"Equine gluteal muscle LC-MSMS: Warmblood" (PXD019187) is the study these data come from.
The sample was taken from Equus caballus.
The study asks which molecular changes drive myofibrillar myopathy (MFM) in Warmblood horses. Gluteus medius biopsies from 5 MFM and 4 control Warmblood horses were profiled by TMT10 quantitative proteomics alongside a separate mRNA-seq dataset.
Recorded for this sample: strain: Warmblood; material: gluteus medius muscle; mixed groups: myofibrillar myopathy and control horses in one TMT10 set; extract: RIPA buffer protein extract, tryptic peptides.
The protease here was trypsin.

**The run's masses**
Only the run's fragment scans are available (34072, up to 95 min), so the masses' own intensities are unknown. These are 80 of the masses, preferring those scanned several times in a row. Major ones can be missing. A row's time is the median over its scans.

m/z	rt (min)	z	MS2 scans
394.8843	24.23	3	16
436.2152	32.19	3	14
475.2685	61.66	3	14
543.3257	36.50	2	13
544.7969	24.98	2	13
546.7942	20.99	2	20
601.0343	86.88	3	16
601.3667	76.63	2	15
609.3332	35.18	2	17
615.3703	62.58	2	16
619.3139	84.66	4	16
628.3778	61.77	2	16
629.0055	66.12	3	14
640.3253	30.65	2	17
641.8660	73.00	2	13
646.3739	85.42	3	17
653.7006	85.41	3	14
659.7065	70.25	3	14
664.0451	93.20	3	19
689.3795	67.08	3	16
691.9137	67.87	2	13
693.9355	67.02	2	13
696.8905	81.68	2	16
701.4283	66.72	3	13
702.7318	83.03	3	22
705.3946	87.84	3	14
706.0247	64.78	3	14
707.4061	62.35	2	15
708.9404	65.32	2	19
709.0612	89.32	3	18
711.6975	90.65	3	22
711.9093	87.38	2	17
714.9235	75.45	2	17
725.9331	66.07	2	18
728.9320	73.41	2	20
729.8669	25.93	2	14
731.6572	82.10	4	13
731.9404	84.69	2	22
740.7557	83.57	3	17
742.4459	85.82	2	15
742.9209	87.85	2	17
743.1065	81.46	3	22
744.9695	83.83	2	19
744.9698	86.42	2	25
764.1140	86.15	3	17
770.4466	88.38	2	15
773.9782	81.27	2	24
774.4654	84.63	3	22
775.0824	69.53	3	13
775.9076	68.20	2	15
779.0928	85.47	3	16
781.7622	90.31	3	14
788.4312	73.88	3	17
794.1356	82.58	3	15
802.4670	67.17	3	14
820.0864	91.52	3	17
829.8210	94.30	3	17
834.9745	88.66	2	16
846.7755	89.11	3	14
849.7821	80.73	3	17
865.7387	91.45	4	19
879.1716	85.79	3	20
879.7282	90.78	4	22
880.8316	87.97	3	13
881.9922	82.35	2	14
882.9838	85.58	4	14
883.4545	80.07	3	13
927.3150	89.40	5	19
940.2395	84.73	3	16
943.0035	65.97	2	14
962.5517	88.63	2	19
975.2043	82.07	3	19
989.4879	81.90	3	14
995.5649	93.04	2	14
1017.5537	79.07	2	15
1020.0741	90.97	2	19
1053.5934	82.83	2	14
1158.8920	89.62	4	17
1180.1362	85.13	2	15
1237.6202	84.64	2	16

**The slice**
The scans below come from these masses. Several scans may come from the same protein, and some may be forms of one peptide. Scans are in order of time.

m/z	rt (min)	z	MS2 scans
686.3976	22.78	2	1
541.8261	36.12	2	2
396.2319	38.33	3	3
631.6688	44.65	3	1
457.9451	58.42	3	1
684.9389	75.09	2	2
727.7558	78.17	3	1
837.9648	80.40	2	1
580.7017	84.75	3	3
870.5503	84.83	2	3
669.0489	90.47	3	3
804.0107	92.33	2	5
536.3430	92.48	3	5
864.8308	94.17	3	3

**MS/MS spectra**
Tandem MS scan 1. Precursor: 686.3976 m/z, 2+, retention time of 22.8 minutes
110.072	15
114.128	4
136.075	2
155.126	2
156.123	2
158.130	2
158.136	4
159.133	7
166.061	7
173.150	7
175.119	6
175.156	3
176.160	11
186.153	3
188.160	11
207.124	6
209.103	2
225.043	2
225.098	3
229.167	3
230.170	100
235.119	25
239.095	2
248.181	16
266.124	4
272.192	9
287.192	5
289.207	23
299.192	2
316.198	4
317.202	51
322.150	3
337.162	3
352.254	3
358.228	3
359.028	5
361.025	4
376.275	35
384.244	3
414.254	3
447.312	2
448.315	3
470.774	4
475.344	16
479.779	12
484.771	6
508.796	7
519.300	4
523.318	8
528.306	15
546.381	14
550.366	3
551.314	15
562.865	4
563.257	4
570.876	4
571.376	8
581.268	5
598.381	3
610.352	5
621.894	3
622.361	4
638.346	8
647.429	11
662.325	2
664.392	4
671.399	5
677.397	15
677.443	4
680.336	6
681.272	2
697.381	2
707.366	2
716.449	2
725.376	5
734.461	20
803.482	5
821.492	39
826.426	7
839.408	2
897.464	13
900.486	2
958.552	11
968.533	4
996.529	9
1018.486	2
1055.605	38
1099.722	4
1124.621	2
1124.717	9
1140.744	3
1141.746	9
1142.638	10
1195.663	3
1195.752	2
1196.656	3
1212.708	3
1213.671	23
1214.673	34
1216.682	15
Best hit: [TMT6plex]-SPHSSTAVK[TMT6plex] (very high, 99%)
From: Cullin associated and neddylation dissociated 2 (putative) (CAND2, A0A3Q2HDN1)
Peak labels:
tag ion: 230.170
b1: 317.202
y6: 821.492
y8: 1055.605
y1: 376.275
internal PH: 235.119
a1: 289.207
y5: 734.461
y2: 475.344
precursor-H2O++: 677.397
H immonium: 110.072
b3: 551.314
y8++: 528.306
y3: 546.381
b7: 897.464
y7++: 479.779
y4: 647.429
y7: 958.552
b8: 996.529
a3: 523.318
b4: 638.346
b6: 826.426
internal PH-CO: 207.124
b5: 725.376
y6-H2O: 803.482
internal PHSSTA: 581.268
a4: 610.352
a8: 968.533
y7-H2O++: 470.774
y8-H2O++: 519.300
internal HS: 225.098
b2: 414.254
internal PHS: 322.150
a5: 697.381
y5-H2O: 716.449
b5-H2O: 707.366

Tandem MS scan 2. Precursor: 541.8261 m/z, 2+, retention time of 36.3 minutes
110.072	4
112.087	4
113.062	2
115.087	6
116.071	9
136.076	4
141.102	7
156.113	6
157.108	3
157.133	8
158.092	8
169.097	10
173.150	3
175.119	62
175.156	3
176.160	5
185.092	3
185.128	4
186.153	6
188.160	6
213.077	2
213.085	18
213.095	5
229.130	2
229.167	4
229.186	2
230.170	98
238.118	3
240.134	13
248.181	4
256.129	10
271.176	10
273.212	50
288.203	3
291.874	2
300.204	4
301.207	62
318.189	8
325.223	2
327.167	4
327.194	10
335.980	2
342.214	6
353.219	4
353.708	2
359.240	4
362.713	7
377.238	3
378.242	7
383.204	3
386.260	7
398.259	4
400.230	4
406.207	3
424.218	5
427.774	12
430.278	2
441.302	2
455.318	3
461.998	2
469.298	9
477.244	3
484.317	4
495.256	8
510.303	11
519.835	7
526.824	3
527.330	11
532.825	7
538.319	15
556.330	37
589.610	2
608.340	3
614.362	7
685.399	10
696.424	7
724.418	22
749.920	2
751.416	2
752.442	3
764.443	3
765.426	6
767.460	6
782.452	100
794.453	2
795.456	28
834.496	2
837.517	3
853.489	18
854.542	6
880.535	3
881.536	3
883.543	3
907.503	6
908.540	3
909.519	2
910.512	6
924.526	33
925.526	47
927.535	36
Best hit: [TMT6plex]-APASPAAIR (very high, 99%)
From: Cullin associated and neddylation dissociated 2 (putative) (CAND2, A0A3Q2HDN1)
Peak labels:
y8: 782.452
tag ion: 230.170
b1: 301.207
y1: 175.119
a1: 273.212
b4: 556.330
b7: 795.456
b6: 724.418
b4-H2O: 538.319
internal PAA: 240.134
y5: 527.330
y5-NH3: 510.303
internal PA: 169.097
internal PAS: 256.129
y7: 685.399
y2-NH3: 271.176
b3: 469.298
internal PASPAA: 495.256
y1-NH3: 158.092
internal AI-CO: 157.133
precursor-H2O++: 532.825
y6: 614.362
a6: 696.424
internal PA-CO: 141.102
a7: 767.460
y8-NH3: 765.426
y3-NH3: 342.214
internal PASPA: 424.218
internal PAAI: 353.219
R-NH3 immonium: 112.087
internal AI: 185.128
internal ASPA: 327.167
y3: 359.240
b2: 398.259
y8-H2O: 764.443
internal PAS-H2O: 238.118
internal SP: 185.092
y1-H2O: 157.108
b8: 908.540
y2: 288.203
a3: 441.302
y4: 430.278

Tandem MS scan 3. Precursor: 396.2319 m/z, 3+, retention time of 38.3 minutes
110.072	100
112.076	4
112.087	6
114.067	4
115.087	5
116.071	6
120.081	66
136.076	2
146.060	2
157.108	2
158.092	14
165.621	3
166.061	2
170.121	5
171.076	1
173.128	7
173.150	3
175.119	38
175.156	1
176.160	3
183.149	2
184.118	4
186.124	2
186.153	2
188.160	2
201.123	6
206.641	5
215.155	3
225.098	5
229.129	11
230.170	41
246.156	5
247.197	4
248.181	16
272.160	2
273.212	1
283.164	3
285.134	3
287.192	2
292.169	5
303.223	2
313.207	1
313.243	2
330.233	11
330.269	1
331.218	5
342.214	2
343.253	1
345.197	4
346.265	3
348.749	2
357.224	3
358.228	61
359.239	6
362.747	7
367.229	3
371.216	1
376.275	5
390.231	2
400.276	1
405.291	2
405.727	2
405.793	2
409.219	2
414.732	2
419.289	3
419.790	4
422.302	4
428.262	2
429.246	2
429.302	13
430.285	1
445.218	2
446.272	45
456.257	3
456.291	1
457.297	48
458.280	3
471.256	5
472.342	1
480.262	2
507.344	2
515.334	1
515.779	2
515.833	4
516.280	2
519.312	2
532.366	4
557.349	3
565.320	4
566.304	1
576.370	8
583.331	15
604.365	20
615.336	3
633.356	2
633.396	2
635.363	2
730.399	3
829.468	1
Best hit: [TMT6plex]-QVFHSLAR (very high, 99%)
From: Cullin associated and neddylation dissociated 2 (putative) (CAND2, A0A3Q2HDN1)
Peak labels:
H immonium: 110.072
F immonium: 120.081
b1: 358.228
b2: 457.297
y4: 446.272
tag ion: 230.170
y1: 175.119
b3: 604.365
y5: 583.331
y1-NH3: 158.092
a2: 429.302
a1: 330.233
y2-NH3: 229.129
a3: 576.370
internal SL-CO: 173.128
y3: 359.239
internal SL: 201.123
R-NH3 immonium: 112.087
y2: 246.156
internal HS: 225.098
y5++: 292.169
y5-H2O: 565.320
y5-H2O++: 283.164
y6: 730.399
internal FH: 285.134
internal SLA: 272.160
precursor-H2O+++: 390.231
y1-H2O: 157.108
y3-NH3: 342.214
y4-NH3: 429.246
b5++: 414.732
b5-H2O++: 405.727
y4-H2O: 428.262
internal HSLA: 409.219
y7: 829.468
y5-NH3: 566.304
b4++: 371.216

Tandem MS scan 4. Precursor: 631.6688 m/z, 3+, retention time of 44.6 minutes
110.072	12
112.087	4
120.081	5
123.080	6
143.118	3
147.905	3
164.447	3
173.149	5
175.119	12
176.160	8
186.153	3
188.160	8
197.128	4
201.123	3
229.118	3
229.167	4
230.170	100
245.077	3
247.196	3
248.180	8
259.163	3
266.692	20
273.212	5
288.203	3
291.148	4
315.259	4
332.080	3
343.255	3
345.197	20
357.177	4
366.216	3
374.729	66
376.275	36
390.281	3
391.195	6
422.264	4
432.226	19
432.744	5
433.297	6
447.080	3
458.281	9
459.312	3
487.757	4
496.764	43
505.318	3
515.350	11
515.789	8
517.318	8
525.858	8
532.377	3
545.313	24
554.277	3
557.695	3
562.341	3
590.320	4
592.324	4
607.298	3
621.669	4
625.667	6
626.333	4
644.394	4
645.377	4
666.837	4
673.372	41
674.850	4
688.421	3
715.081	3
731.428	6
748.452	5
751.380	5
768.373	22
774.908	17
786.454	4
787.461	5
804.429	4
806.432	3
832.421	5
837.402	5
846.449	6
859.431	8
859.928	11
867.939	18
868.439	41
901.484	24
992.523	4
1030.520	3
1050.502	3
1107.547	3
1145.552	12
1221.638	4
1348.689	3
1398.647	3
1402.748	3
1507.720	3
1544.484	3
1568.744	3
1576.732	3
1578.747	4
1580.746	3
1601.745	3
Best hit: [TMT6plex]-DSIQLDEDSERK[TMT6plex] (very high, 99%)
From: Cullin associated and neddylation dissociated 2 (putative) (CAND2, A0A3Q2HDN1)
Peak labels:
tag ion: 230.170
y4++: 374.729
y6++: 496.764
b4: 673.372
y1: 376.275
b3: 545.313
b6: 901.484
b1: 345.197
y2++: 266.692
b2: 432.226
y11++: 774.908
b8: 1145.552
y2-NH3: 515.350
a3: 517.318
y5-NH3: 846.449
precursor-H2O+++: 625.667
y4-NH3: 731.428
y4: 748.452
b5: 786.454
y3-NH3: 644.394
y9++: 674.850
R-NH3 immonium: 112.087
y6-H2O++: 487.757
y6: 992.523
a4: 645.377
internal QLD: 357.177
y7: 1107.547
b7: 1030.520
y2: 532.377
y7++: 554.277
internal SI: 201.123
y9: 1348.689
internal DE: 245.077
y4-NH3++: 366.216
internal LD: 229.118

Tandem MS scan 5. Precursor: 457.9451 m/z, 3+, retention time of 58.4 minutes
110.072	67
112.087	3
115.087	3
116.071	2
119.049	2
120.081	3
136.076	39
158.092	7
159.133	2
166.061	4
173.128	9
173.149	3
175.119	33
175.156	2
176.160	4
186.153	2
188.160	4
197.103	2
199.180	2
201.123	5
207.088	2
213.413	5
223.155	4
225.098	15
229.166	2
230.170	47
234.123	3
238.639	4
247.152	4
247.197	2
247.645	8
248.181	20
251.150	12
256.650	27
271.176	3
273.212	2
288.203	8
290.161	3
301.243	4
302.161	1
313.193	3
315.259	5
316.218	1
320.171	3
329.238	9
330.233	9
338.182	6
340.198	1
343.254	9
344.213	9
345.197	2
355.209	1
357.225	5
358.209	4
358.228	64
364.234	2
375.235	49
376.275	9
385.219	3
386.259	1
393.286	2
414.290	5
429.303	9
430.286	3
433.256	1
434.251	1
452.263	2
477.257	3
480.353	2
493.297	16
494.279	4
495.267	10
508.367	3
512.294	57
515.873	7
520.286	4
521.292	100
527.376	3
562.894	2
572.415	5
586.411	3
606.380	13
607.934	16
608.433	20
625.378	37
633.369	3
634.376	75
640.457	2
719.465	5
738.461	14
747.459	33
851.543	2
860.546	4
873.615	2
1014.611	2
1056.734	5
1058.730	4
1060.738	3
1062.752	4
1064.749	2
Best hit: [TMT6plex]-QYLLLHSLR (very high, 99%)
From: Cullin associated and neddylation dissociated 2 (putative) (CAND2, A0A3Q2HDN1)
Peak labels:
b2: 521.292
b3: 634.376
H immonium: 110.072
b1: 358.228
y4: 512.294
y3: 375.235
tag ion: 230.170
Y immonium: 136.076
y5: 625.378
y1: 175.119
b4: 747.459
y4++: 256.650
a2: 493.297
internal HS: 225.098
y6: 738.461
a3: 606.380
internal LH: 251.150
y4-NH3: 495.267
internal SL-CO: 173.128
a1: 330.233
y2: 288.203
y4-H2O++: 247.645
y1-NH3: 158.092
internal LHS: 338.182
internal SL: 201.123
a4: 719.465
y3-H2O: 357.225
b5: 860.546
y4-H2O: 494.279
internal LH-CO: 223.155
y3-NH3: 358.209
y2-NH3: 271.176
y5++: 313.193
internal LHS-H2O: 320.171
R-NH3 immonium: 112.087
internal LLH: 364.234
y8: 1014.611
y7: 851.543
internal HS-CO: 197.103
internal HS-H2O: 207.088

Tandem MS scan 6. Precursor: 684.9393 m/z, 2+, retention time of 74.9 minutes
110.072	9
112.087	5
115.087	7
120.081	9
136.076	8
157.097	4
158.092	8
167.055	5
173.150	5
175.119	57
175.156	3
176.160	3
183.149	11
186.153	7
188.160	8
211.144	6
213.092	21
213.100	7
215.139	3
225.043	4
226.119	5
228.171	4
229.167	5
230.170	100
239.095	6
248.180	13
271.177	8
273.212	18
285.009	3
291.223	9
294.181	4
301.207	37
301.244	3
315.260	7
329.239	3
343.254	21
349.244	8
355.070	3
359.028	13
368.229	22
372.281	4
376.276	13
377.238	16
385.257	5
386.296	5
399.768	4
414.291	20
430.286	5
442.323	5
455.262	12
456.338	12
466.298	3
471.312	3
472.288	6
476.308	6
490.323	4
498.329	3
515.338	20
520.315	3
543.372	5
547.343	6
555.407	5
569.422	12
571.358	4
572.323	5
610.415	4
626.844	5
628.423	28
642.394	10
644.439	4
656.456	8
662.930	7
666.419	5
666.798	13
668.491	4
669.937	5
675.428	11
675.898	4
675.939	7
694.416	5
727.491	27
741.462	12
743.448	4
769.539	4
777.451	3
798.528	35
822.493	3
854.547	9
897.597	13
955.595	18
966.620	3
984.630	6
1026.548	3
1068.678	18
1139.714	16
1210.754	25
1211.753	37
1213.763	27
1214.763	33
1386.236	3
Best hit: [TMT6plex]-ALTLVAVSPLR (very high, 99%)
From: Cullin associated and neddylation dissociated 2 (putative) (CAND2, A0A3Q2HDN1)
Peak labels:
tag ion: 230.170
y1: 175.119
b1: 301.207
b6: 798.528
b4: 628.423
b5: 727.491
y3-NH3: 368.229
b2: 414.291
b3: 515.338
y10: 1068.678
y9: 955.595
a1: 273.212
b7: 897.597
y7: 741.462
y4-NH3: 455.262
y6: 642.394
y8: 854.547
y2-NH3: 271.177
y1-NH3: 158.092
precursor-H2O++: 675.939
b8: 984.630
y4: 472.288
a2: 386.296
y3: 385.257
R-NH3 immonium: 112.087
b4-H2O: 610.415
y5: 571.358
b8-H2O: 966.620

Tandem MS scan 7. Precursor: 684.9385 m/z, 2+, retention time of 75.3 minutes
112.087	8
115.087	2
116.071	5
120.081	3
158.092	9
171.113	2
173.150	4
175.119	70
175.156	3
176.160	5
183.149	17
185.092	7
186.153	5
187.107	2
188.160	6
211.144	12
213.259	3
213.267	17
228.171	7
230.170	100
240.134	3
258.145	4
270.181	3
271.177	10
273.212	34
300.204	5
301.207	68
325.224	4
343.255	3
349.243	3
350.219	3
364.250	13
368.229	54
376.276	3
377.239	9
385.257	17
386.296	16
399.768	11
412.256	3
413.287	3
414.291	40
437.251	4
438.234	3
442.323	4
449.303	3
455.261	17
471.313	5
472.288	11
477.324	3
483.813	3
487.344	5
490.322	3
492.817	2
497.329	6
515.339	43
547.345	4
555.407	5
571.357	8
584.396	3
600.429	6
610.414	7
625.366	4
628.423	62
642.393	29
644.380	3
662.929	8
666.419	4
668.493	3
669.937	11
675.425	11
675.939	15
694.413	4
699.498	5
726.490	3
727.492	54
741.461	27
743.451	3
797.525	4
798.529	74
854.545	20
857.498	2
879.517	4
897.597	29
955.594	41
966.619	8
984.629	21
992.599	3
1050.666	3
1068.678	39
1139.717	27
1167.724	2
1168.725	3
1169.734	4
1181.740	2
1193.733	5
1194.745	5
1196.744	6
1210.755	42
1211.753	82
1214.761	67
The same precursor as scan 6 and at about the same time. The peaks in common include scan 6's y3, y4, y5, y6, y7, y8, y9 and y10.
Best hit: [TMT6plex]-ALTLVAVSPLR (very high, 99%)
From: Cullin associated and neddylation dissociated 2 (putative) (CAND2, A0A3Q2HDN1)
Peak labels:
tag ion: 230.170
b6: 798.529
y1: 175.119
b1: 301.207
b4: 628.423
b5: 727.492
y3-NH3: 368.229
b3: 515.339
y9: 955.594
b2: 414.291
y10: 1068.678
a1: 273.212
b7: 897.597
y6: 642.393
y7: 741.461
b8: 984.629
y8: 854.545
y4-NH3: 455.261
internal PL-CO: 183.149
y3: 385.257
a2: 386.296
precursor-H2O++: 675.939
internal PL: 211.144
y4: 472.288
y2-NH3: 271.177
y1-NH3: 158.092
b8-H2O: 966.619
y5: 571.357
R-NH3 immonium: 112.087
internal SP: 185.092
b4-H2O: 610.414
a4: 600.429
b3-H2O: 497.329
a5: 699.498
a3: 487.344
internal AVS: 258.145
y6-NH3: 625.366
y10-H2O: 1050.666
internal AVS-H2O: 240.134
internal VAV: 270.181
internal VA: 171.113
internal VS: 187.107

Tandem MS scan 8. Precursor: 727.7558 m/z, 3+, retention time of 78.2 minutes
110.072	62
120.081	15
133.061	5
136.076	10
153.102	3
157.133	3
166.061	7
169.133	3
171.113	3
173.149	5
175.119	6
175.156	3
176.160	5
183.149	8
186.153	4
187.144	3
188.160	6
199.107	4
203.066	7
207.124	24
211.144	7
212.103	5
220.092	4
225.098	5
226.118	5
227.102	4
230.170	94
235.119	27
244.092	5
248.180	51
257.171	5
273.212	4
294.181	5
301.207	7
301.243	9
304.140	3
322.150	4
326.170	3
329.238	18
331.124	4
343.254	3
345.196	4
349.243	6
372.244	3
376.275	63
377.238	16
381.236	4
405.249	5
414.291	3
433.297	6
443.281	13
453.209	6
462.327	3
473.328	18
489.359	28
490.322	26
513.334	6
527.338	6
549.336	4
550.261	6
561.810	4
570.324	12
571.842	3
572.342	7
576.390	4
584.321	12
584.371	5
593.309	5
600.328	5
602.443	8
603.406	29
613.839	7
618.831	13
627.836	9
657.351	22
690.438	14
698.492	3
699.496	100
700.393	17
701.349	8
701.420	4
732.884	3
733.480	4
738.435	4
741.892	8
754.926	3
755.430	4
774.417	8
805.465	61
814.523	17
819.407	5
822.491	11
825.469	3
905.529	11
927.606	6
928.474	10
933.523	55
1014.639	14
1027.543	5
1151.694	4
Best hit: [TMT6plex]-FLISDQPHSIDPLLK[TMT6plex] (very high, 99%)
From: Cullin associated and neddylation dissociated 2 (putative) (CAND2, A0A3Q2HDN1)
Peak labels:
y4: 699.496
tag ion: 230.170
y1: 376.275
H immonium: 110.072
b5: 805.465
b6: 933.523
b3: 603.406
y2: 489.359
internal PH: 235.119
b2: 490.322
internal PH-CO: 207.124
y5: 814.523
b1: 377.238
F immonium: 120.081
y7: 1014.639
b4: 690.438
b9-H2O++: 618.831
b8++: 584.321
a6: 905.529
b9++: 627.836
y3: 602.443
internal PL-CO: 183.149
b11++: 741.892
internal SD: 203.066
internal PL: 211.144
y6: 927.606
internal PHSID: 550.261
internal HSID: 453.209
a1: 349.243
internal QP: 226.118
internal HS: 225.098
internal DQ: 244.092
y8: 1151.694
internal PHS: 322.150
internal SDQ: 331.124
internal IDP: 326.170
internal PHS-H2O: 304.140
a2: 462.327
b11-H2O++: 732.884

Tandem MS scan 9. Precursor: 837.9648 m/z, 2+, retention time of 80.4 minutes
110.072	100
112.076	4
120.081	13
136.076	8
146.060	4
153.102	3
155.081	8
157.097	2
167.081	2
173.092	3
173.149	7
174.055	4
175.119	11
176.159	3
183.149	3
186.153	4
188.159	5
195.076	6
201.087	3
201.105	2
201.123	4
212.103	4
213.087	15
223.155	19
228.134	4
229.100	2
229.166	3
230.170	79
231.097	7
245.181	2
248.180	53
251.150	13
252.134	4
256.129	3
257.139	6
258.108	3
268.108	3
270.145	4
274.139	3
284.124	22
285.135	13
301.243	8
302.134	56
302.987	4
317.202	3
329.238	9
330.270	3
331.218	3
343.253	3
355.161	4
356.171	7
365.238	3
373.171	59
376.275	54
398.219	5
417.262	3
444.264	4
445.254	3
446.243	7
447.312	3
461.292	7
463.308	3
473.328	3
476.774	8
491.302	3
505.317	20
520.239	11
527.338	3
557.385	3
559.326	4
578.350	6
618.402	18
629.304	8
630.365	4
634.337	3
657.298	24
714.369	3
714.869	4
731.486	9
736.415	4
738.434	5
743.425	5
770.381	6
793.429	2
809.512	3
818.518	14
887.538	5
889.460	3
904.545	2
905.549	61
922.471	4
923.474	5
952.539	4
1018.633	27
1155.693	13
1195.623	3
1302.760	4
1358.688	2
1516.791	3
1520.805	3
Best hit: [Acetyl]-STAAFHISSLLEK[TMT6plex] (very high, 99%)
From: Cullin associated and neddylation dissociated 2 (putative) (CAND2, A0A3Q2HDN1)
Peak labels:
H immonium: 110.072
tag ion: 230.170
y6: 905.549
b4: 373.171
b3: 302.134
y1: 376.275
y7: 1018.633
b6: 657.298
b3-H2O: 284.124
y2: 505.317
internal HI-CO: 223.155
y3: 618.402
b2-H2O: 213.087
y5: 818.518
internal HI: 251.150
y8: 1155.693
internal FH: 285.135
F immonium: 120.081
b5: 520.239
y4: 731.486
internal TA-H2O: 155.081
a6: 629.304
b2: 231.097
internal AFH: 356.171
b7: 770.381
internal FH-CO: 257.139
y8++: 578.350
y6-H2O: 887.538
internal FHI: 398.219
y9: 1302.760
b4-H2O: 355.161
internal IS: 201.123
internal TA: 173.092
a3: 274.139
Likely co-fragmented peptide: [TMT6plex]-SELAYEIFDK[TMT6plex] (2+), giving b2 446.243, y2 491.302, b3 559.326, b4 630.365, b5 793.429, b6 922.471

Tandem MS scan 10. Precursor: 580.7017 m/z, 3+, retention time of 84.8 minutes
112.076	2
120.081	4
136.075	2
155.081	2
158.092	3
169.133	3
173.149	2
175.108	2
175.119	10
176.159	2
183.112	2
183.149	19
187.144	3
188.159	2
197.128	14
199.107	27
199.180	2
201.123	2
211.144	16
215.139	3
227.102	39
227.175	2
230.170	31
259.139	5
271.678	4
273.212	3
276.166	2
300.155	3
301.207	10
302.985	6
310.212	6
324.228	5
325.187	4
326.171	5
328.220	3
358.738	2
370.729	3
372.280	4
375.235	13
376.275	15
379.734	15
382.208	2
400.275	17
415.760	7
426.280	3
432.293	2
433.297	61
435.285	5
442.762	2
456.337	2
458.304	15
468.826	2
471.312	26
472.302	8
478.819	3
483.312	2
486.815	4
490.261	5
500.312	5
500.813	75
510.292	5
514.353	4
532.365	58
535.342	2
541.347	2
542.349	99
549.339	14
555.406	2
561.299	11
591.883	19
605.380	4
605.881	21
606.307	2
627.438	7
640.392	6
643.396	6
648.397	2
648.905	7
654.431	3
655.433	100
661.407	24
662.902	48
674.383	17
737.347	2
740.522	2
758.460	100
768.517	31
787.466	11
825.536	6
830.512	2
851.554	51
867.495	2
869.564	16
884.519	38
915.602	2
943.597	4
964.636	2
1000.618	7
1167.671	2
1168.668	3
Best hit: [TMT6plex]-AVAALLTIPEVGK[TMT6plex] (very high, 99%)
From: Cullin associated and neddylation dissociated 2 (putative) (CAND2, A0A3Q2HDN1)
Peak labels:
b5: 655.433
y5: 758.460
b4: 542.349
y2: 433.297
y3: 532.365
b7-H2O: 851.554
internal PE: 227.102
b6: 768.517
tag ion: 230.170
internal PE-CO: 199.107
b3: 471.312
y4: 661.407
internal IP-CO: 183.149
b2: 400.275
b7: 869.564
internal IP: 211.144
y5++: 379.734
y1: 376.275
internal LT-H2O: 197.128
b1: 301.207
a5: 627.438
internal LLT-H2O: 310.212
y4-H2O: 643.396
internal PEV: 326.171
y3-H2O: 514.353
a2: 372.280
internal LT-CO: 187.144
internal LLT: 328.220
y5-H2O++: 370.729
internal LT: 215.139
a1: 273.212
b8-H2O: 964.636
a6: 740.522
internal LL-CO: 199.180
internal LL: 227.175
Likely co-fragmented peptide: [TMT6plex]-K[TMT6plex]EGGLGPLNIPLLADVTR (4+), giving y1 175.119, y2 276.166, y3 375.235, y4 490.261, y5 561.299, y6 674.383, y7 787.466, b4 830.512, y8 884.519, b5 943.597, b6 1000.618

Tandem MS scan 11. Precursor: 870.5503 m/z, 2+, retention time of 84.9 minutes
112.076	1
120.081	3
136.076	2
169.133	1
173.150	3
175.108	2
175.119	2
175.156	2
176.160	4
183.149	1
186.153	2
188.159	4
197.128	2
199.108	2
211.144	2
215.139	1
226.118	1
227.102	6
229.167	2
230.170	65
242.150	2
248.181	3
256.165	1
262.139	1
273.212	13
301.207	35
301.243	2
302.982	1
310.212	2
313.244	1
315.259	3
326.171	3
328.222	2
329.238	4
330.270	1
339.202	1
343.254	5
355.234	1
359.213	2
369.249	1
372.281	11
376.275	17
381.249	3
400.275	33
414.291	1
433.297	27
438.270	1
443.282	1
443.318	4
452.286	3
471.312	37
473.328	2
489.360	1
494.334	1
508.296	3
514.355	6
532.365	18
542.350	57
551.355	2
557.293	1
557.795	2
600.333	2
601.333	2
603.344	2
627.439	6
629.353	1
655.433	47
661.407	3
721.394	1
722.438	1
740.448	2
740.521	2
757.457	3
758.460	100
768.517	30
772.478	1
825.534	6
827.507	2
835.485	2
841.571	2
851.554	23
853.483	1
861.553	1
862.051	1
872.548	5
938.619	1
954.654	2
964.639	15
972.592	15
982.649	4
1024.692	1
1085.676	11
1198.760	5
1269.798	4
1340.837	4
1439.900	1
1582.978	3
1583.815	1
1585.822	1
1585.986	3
The same neutral mass as scan 10, at another charge and at about the same time. The peaks in common include that scan's b4, b5, b6, y1, y2, y3, y4 and y5.
Best hit: [TMT6plex]-AVAALLTIPEVGK[TMT6plex] (very high, 99%)
From: Cullin associated and neddylation dissociated 2 (putative) (CAND2, A0A3Q2HDN1)
Peak labels:
y5: 758.460
tag ion: 230.170
b4: 542.350
b5: 655.433
b3: 471.312
b1: 301.207
b2: 400.275
b6: 768.517
y2: 433.297
b7-H2O: 851.554
y3: 532.365
y1: 376.275
b8-H2O: 964.639
y7: 972.592
a1: 273.212
y8: 1085.676
a2: 372.281
internal PE: 227.102
y3-H2O: 514.355
a5: 627.439
y9: 1198.760
y11: 1340.837
y10: 1269.798
a3: 443.318
b8: 982.649
y4: 661.407
internal PEV: 326.171
internal LLT-H2O: 310.212
internal PE-CO: 199.108
internal VAA: 242.150
internal IP: 211.144
internal LLT: 328.222
a6: 740.521
internal LT-H2O: 197.128
y5-H2O: 740.448
a8: 954.654
precursor-H2O++ 13C: 862.051
internal VAAL: 355.234
internal LT: 215.139
y12: 1439.900
internal IP-CO: 183.149
internal AAL: 256.165
internal AALL: 369.249
precursor-H2O++: 861.553

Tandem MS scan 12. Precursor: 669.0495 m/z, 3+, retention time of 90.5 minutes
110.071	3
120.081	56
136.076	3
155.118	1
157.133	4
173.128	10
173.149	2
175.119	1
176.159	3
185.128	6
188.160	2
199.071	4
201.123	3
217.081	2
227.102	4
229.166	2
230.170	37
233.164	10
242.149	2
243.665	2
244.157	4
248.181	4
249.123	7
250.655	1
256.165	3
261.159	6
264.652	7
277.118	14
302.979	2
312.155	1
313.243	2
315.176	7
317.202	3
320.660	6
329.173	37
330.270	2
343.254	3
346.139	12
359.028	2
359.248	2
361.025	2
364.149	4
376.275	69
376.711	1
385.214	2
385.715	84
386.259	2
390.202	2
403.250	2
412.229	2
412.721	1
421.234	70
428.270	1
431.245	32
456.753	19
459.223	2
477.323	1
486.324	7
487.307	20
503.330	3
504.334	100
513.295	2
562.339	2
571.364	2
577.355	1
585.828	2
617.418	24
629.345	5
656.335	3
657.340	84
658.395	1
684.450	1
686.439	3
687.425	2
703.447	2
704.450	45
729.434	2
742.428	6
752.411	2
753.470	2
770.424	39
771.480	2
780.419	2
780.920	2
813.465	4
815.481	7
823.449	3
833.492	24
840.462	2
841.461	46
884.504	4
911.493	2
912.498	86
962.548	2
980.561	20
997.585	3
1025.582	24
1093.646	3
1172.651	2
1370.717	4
Best hit: [TMT6plex]-SNPELAALFESIQK[TMT6plex] (low, 50%); [TMT6plex]-SNPELAAIFESIQK[TMT6plex] (low, 50%)
Leucine and isoleucine cannot be told apart here.
From: Cullin associated and neddylation dissociated 2 (putative) (CAND2, A0A3Q2HDN1)
Peak labels for the first candidate:
y2: 504.334
b7: 912.498
b4: 657.340
y1: 376.275
F immonium: 120.081
b6: 841.461
y4: 704.450
b5: 770.424
tag ion: 230.170
b2: 431.245
y3: 617.418
b8: 1025.582
y5: 833.492
y2-NH3: 487.307
y6: 980.561
internal FE: 277.118
internal FES-H2O: 346.139
internal SI-CO: 173.128
internal LF-CO: 233.164
y2-H2O: 486.324
y5-H2O: 815.481
internal FE-CO: 249.123
internal LF: 261.159
a5: 742.428
internal LA: 185.128
a4: 629.345
a7: 884.504
a6: 813.465
internal PE: 227.102
internal ES-H2O: 199.071
b11-H2O: 1370.717
internal FES: 364.149
internal LA-CO: 157.133
y2-NH3++: 244.157
a8: 997.585
b1: 317.202
internal LAA: 256.165
y7: 1093.646
internal SI: 201.123
y4-H2O: 686.439
b6-H2O: 823.449
b9: 1172.651
y4-NH3: 687.425
internal ES: 217.081
y6-H2O: 962.548
internal IQ: 242.149
a2: 403.250
b5-H2O: 752.411
y1-NH3: 359.248
internal LFE: 390.202

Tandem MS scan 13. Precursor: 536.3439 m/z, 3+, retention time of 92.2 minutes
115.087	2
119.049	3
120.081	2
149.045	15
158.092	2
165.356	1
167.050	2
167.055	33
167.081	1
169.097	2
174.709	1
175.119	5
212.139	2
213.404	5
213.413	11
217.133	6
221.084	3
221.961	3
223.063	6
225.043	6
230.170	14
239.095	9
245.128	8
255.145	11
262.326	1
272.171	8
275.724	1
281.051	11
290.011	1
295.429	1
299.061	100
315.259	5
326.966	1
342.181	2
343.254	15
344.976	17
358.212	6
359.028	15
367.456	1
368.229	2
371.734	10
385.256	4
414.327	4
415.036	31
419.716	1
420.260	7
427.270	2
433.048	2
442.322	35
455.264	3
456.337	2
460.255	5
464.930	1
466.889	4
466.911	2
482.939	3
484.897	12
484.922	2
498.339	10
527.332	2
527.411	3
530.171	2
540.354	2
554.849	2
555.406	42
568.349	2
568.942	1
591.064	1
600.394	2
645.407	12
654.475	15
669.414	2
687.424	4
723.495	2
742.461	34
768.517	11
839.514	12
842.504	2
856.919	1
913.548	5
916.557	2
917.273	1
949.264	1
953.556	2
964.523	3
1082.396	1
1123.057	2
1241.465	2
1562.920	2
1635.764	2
Best hit: [TMT6plex]-LVLVNPPFLLPR (very high, 99%)
From: Cullin associated and neddylation dissociated 2 (putative) (CAND2, A0A3Q2HDN1)
Peak labels:
b3: 555.406
b2: 442.322
y6: 742.461
b4: 654.475
b1: 343.254
tag ion: 230.170
y7: 839.514
y5: 645.407
b5: 768.517
y2-NH3: 255.145
y4: 498.339
y6++: 371.734
y2: 272.171
y7++: 420.260
internal PFL: 358.212
y1: 175.119
a1: 315.259
y3: 385.256
a2: 414.327
a3: 527.411
internal PPFL: 455.264
y8: 953.556
y3-NH3: 368.229
F immonium: 120.081
y1-NH3: 158.092
internal PPF: 342.181
internal PPFLL: 568.349

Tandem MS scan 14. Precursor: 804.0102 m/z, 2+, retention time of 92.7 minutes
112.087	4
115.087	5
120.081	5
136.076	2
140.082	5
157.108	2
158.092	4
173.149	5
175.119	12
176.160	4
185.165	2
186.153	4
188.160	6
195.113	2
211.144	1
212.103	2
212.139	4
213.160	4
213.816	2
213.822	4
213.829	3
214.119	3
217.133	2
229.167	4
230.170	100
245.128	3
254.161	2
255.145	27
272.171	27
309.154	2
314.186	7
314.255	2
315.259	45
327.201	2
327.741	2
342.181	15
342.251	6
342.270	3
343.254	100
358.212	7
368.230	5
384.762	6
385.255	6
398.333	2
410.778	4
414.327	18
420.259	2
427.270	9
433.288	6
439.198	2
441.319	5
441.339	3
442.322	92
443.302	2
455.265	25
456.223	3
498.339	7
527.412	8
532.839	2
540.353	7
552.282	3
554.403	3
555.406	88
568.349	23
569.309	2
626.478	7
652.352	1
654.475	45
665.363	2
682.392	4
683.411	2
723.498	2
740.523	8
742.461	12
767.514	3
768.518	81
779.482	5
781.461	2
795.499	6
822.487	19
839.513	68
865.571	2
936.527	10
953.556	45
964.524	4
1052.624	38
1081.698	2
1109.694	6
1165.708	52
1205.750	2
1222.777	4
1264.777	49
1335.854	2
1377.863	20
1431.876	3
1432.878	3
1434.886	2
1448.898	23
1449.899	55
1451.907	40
The same neutral mass as scan 13, at another charge. Recurring here: that scan's y1, y2, y3, y4, y6, y7, y7++ and y8.
Best hit: [TMT6plex]-LVLVNPPFLLPR (very high, 99%)
From: Cullin associated and neddylation dissociated 2 (putative) (CAND2, A0A3Q2HDN1)
Peak labels:
tag ion: 230.170
b1: 343.254
b2: 442.322
b3: 555.406
b5: 768.518
y7: 839.513
y10: 1165.708
y11: 1264.777
b4: 654.475
a1: 315.259
y8: 953.556
y9: 1052.624
y2-NH3: 255.145
y2: 272.171
internal PPFL: 455.265
internal PPFLL: 568.349
y7-NH3: 822.487
a2: 414.327
internal PPF: 342.181
y6: 742.461
y1: 175.119
y8-NH3: 936.527
a5: 740.523
a3: 527.412
internal PFL: 358.212
a4: 626.478
y4: 498.339
b8: 1109.694
precursor-NH3++: 795.499
y3: 385.255
y3-NH3: 368.230
F immonium: 120.081
y1-NH3: 158.092
R-NH3 immonium: 112.087
internal VL: 213.160
b9: 1222.777
internal PF: 245.128
internal NPPF: 456.223
internal VN: 214.119
internal NP: 212.103
y7++: 420.259
internal VL-CO: 185.165
b10: 1335.854
y1-H2O: 157.108
y2-H2O: 254.161
internal NPP: 309.154
internal LVN: 327.201
internal PF-CO: 217.133
b6: 865.571
internal PP: 195.113
a8: 1081.698
b9-NH3: 1205.750
internal LP: 211.144

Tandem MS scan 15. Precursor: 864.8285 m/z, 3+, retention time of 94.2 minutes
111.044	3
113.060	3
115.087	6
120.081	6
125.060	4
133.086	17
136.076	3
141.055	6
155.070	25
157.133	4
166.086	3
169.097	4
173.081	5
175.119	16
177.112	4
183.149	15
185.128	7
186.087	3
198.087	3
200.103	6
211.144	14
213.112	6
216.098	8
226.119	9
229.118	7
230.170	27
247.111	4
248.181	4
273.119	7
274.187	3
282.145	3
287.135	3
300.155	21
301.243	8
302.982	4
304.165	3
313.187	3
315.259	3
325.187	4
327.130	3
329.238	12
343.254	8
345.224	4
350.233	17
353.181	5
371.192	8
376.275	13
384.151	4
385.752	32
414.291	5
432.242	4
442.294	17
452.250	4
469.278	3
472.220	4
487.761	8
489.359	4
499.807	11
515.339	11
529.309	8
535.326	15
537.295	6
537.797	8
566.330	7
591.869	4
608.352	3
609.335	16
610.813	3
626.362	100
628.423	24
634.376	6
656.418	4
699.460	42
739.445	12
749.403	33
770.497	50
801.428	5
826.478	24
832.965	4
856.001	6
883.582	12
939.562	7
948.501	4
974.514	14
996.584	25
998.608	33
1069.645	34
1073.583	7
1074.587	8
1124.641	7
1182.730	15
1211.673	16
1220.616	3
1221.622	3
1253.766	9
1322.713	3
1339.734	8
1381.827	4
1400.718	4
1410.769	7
Best hit: [TMT6plex]-LATLAALDALAQSQGLSLPPSAVR (very high, 99%)
From: Cullin associated and neddylation dissociated 2 (putative) (CAND2, A0A3Q2HDN1)
Peak labels:
y6: 626.362
b6: 770.497
b5: 699.460
b9: 1069.645
b8: 998.608
tag ion: 230.170
y10: 996.584
b4: 628.423
y8: 826.478
internal ALD: 300.155
y12: 1211.673
y1: 175.119
y6-NH3: 609.335
b10: 1182.730
internal LP-CO: 183.149
internal LP: 211.144
y7: 739.445
b7: 883.582
b3: 515.339
b11: 1253.766
b1: 343.254
y5: 529.309
internal AALD: 371.192
y13: 1339.734
internal QS: 216.098
y11: 1124.641
internal SQG: 273.119
y14: 1410.769
internal LD: 229.118
internal LA: 185.128
y9: 939.562
internal AQ: 200.103
b2: 414.291
internal PPSA: 353.181
internal PPSAV: 452.250
internal LA-CO: 157.133
b12: 1381.827
y3: 345.224
internal QG: 186.087
y2: 274.187
a1: 315.259
y13-NH3: 1322.713
y6-H2O: 608.352
internal LAQ: 313.187
internal PPS: 282.145
internal QS-H2O: 198.087
internal AQS: 287.135

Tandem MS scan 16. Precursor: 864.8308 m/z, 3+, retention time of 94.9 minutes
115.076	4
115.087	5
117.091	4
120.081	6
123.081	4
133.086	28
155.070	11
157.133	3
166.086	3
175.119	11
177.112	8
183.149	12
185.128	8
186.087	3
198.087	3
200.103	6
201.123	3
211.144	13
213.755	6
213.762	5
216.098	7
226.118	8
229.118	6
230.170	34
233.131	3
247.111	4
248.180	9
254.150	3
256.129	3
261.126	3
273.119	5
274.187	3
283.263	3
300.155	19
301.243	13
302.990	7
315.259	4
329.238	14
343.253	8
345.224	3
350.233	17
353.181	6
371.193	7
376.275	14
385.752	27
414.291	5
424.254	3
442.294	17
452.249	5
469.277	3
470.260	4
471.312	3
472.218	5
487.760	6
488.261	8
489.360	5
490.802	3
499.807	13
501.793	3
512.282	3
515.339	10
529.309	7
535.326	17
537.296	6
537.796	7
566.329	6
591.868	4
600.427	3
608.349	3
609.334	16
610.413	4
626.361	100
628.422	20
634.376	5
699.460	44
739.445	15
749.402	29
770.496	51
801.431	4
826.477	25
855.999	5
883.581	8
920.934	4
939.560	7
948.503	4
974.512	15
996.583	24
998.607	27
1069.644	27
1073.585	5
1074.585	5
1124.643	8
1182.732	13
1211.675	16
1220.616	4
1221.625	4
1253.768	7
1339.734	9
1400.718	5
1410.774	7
Same precursor as scan 15. Recurring here: scan 15's y7, y8, y9, y10, y11, y12, y13 and y14.
Best hit: [TMT6plex]-LATLAALDALAQSQGLSLPPSAVR (very high, 99%)
From: Cullin associated and neddylation dissociated 2 (putative) (CAND2, A0A3Q2HDN1)
Peak labels:
y6: 626.361
b6: 770.496
b5: 699.460
tag ion: 230.170
b8: 998.607
b9: 1069.644
y8: 826.477
y10: 996.583
b4: 628.422
internal ALD: 300.155
y6-NH3: 609.334
y12: 1211.675
y7: 739.445
internal LP: 211.144
b10: 1182.732
internal LP-CO: 183.149
y1: 175.119
b3: 515.339
y13: 1339.734
b7: 883.581
internal LA: 185.128
y11: 1124.643
b1: 343.253
internal AALD: 371.193
b11: 1253.768
y9: 939.560
y5: 529.309
y14: 1410.774
internal QS: 216.098
internal LD: 229.118
internal AQ: 200.103
internal PPSA: 353.181
internal SQG: 273.119
internal PPSAV: 452.249
b2: 414.291
b4-H2O: 610.413
a1: 315.259
internal QS-H2O: 198.087
internal LA-CO: 157.133
internal PSA: 256.129
y6-H2O: 608.349
a4: 600.427
y2: 274.187
y5-NH3: 512.282
internal QG: 186.087
internal LS: 201.123
y3: 345.224

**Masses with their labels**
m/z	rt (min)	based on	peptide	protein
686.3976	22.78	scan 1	[TMT6plex]-SPHSSTAVK[TMT6plex]	CAND2
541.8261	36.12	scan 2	[TMT6plex]-APASPAAIR	CAND2
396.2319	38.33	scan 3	[TMT6plex]-QVFHSLAR	CAND2
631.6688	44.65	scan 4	[TMT6plex]-DSIQLDEDSERK[TMT6plex]	CAND2
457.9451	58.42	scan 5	[TMT6plex]-QYLLLHSLR	CAND2
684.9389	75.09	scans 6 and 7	[TMT6plex]-ALTLVAVSPLR	CAND2
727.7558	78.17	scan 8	[TMT6plex]-FLISDQPHSIDPLLK[TMT6plex]	CAND2
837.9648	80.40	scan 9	[Acetyl]-STAAFHISSLLEK[TMT6plex]	CAND2
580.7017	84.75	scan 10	[TMT6plex]-AVAALLTIPEVGK[TMT6plex]	CAND2
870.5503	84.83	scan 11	[TMT6plex]-AVAALLTIPEVGK[TMT6plex]	CAND2
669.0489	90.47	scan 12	[TMT6plex]-SNPELAALFESIQK[TMT6plex] (I or L uncertain)	CAND2
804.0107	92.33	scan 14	[TMT6plex]-LVLVNPPFLLPR	CAND2
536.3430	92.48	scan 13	[TMT6plex]-LVLVNPPFLLPR	CAND2
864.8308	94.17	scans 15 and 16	[TMT6plex]-LATLAALDALAQSQGLSLPPSAVR	CAND2

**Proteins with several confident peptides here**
- Scans 1, 2, 3, 4, 5, 6, 7, 8, 9, 10, 11, 12, 13, 14, 15 and 16: 12 peptides of Cullin associated and neddylation dissociated 2 (putative) (CAND2, A0A3Q2HDN1). These scans cover residues 2-14, 37-48, 227-235, 633-643, 670-693, 799-806, 832-840, 911-919, 963-974, 996-1010, 1184-1196 and 1209-1222 of its 1236 residues.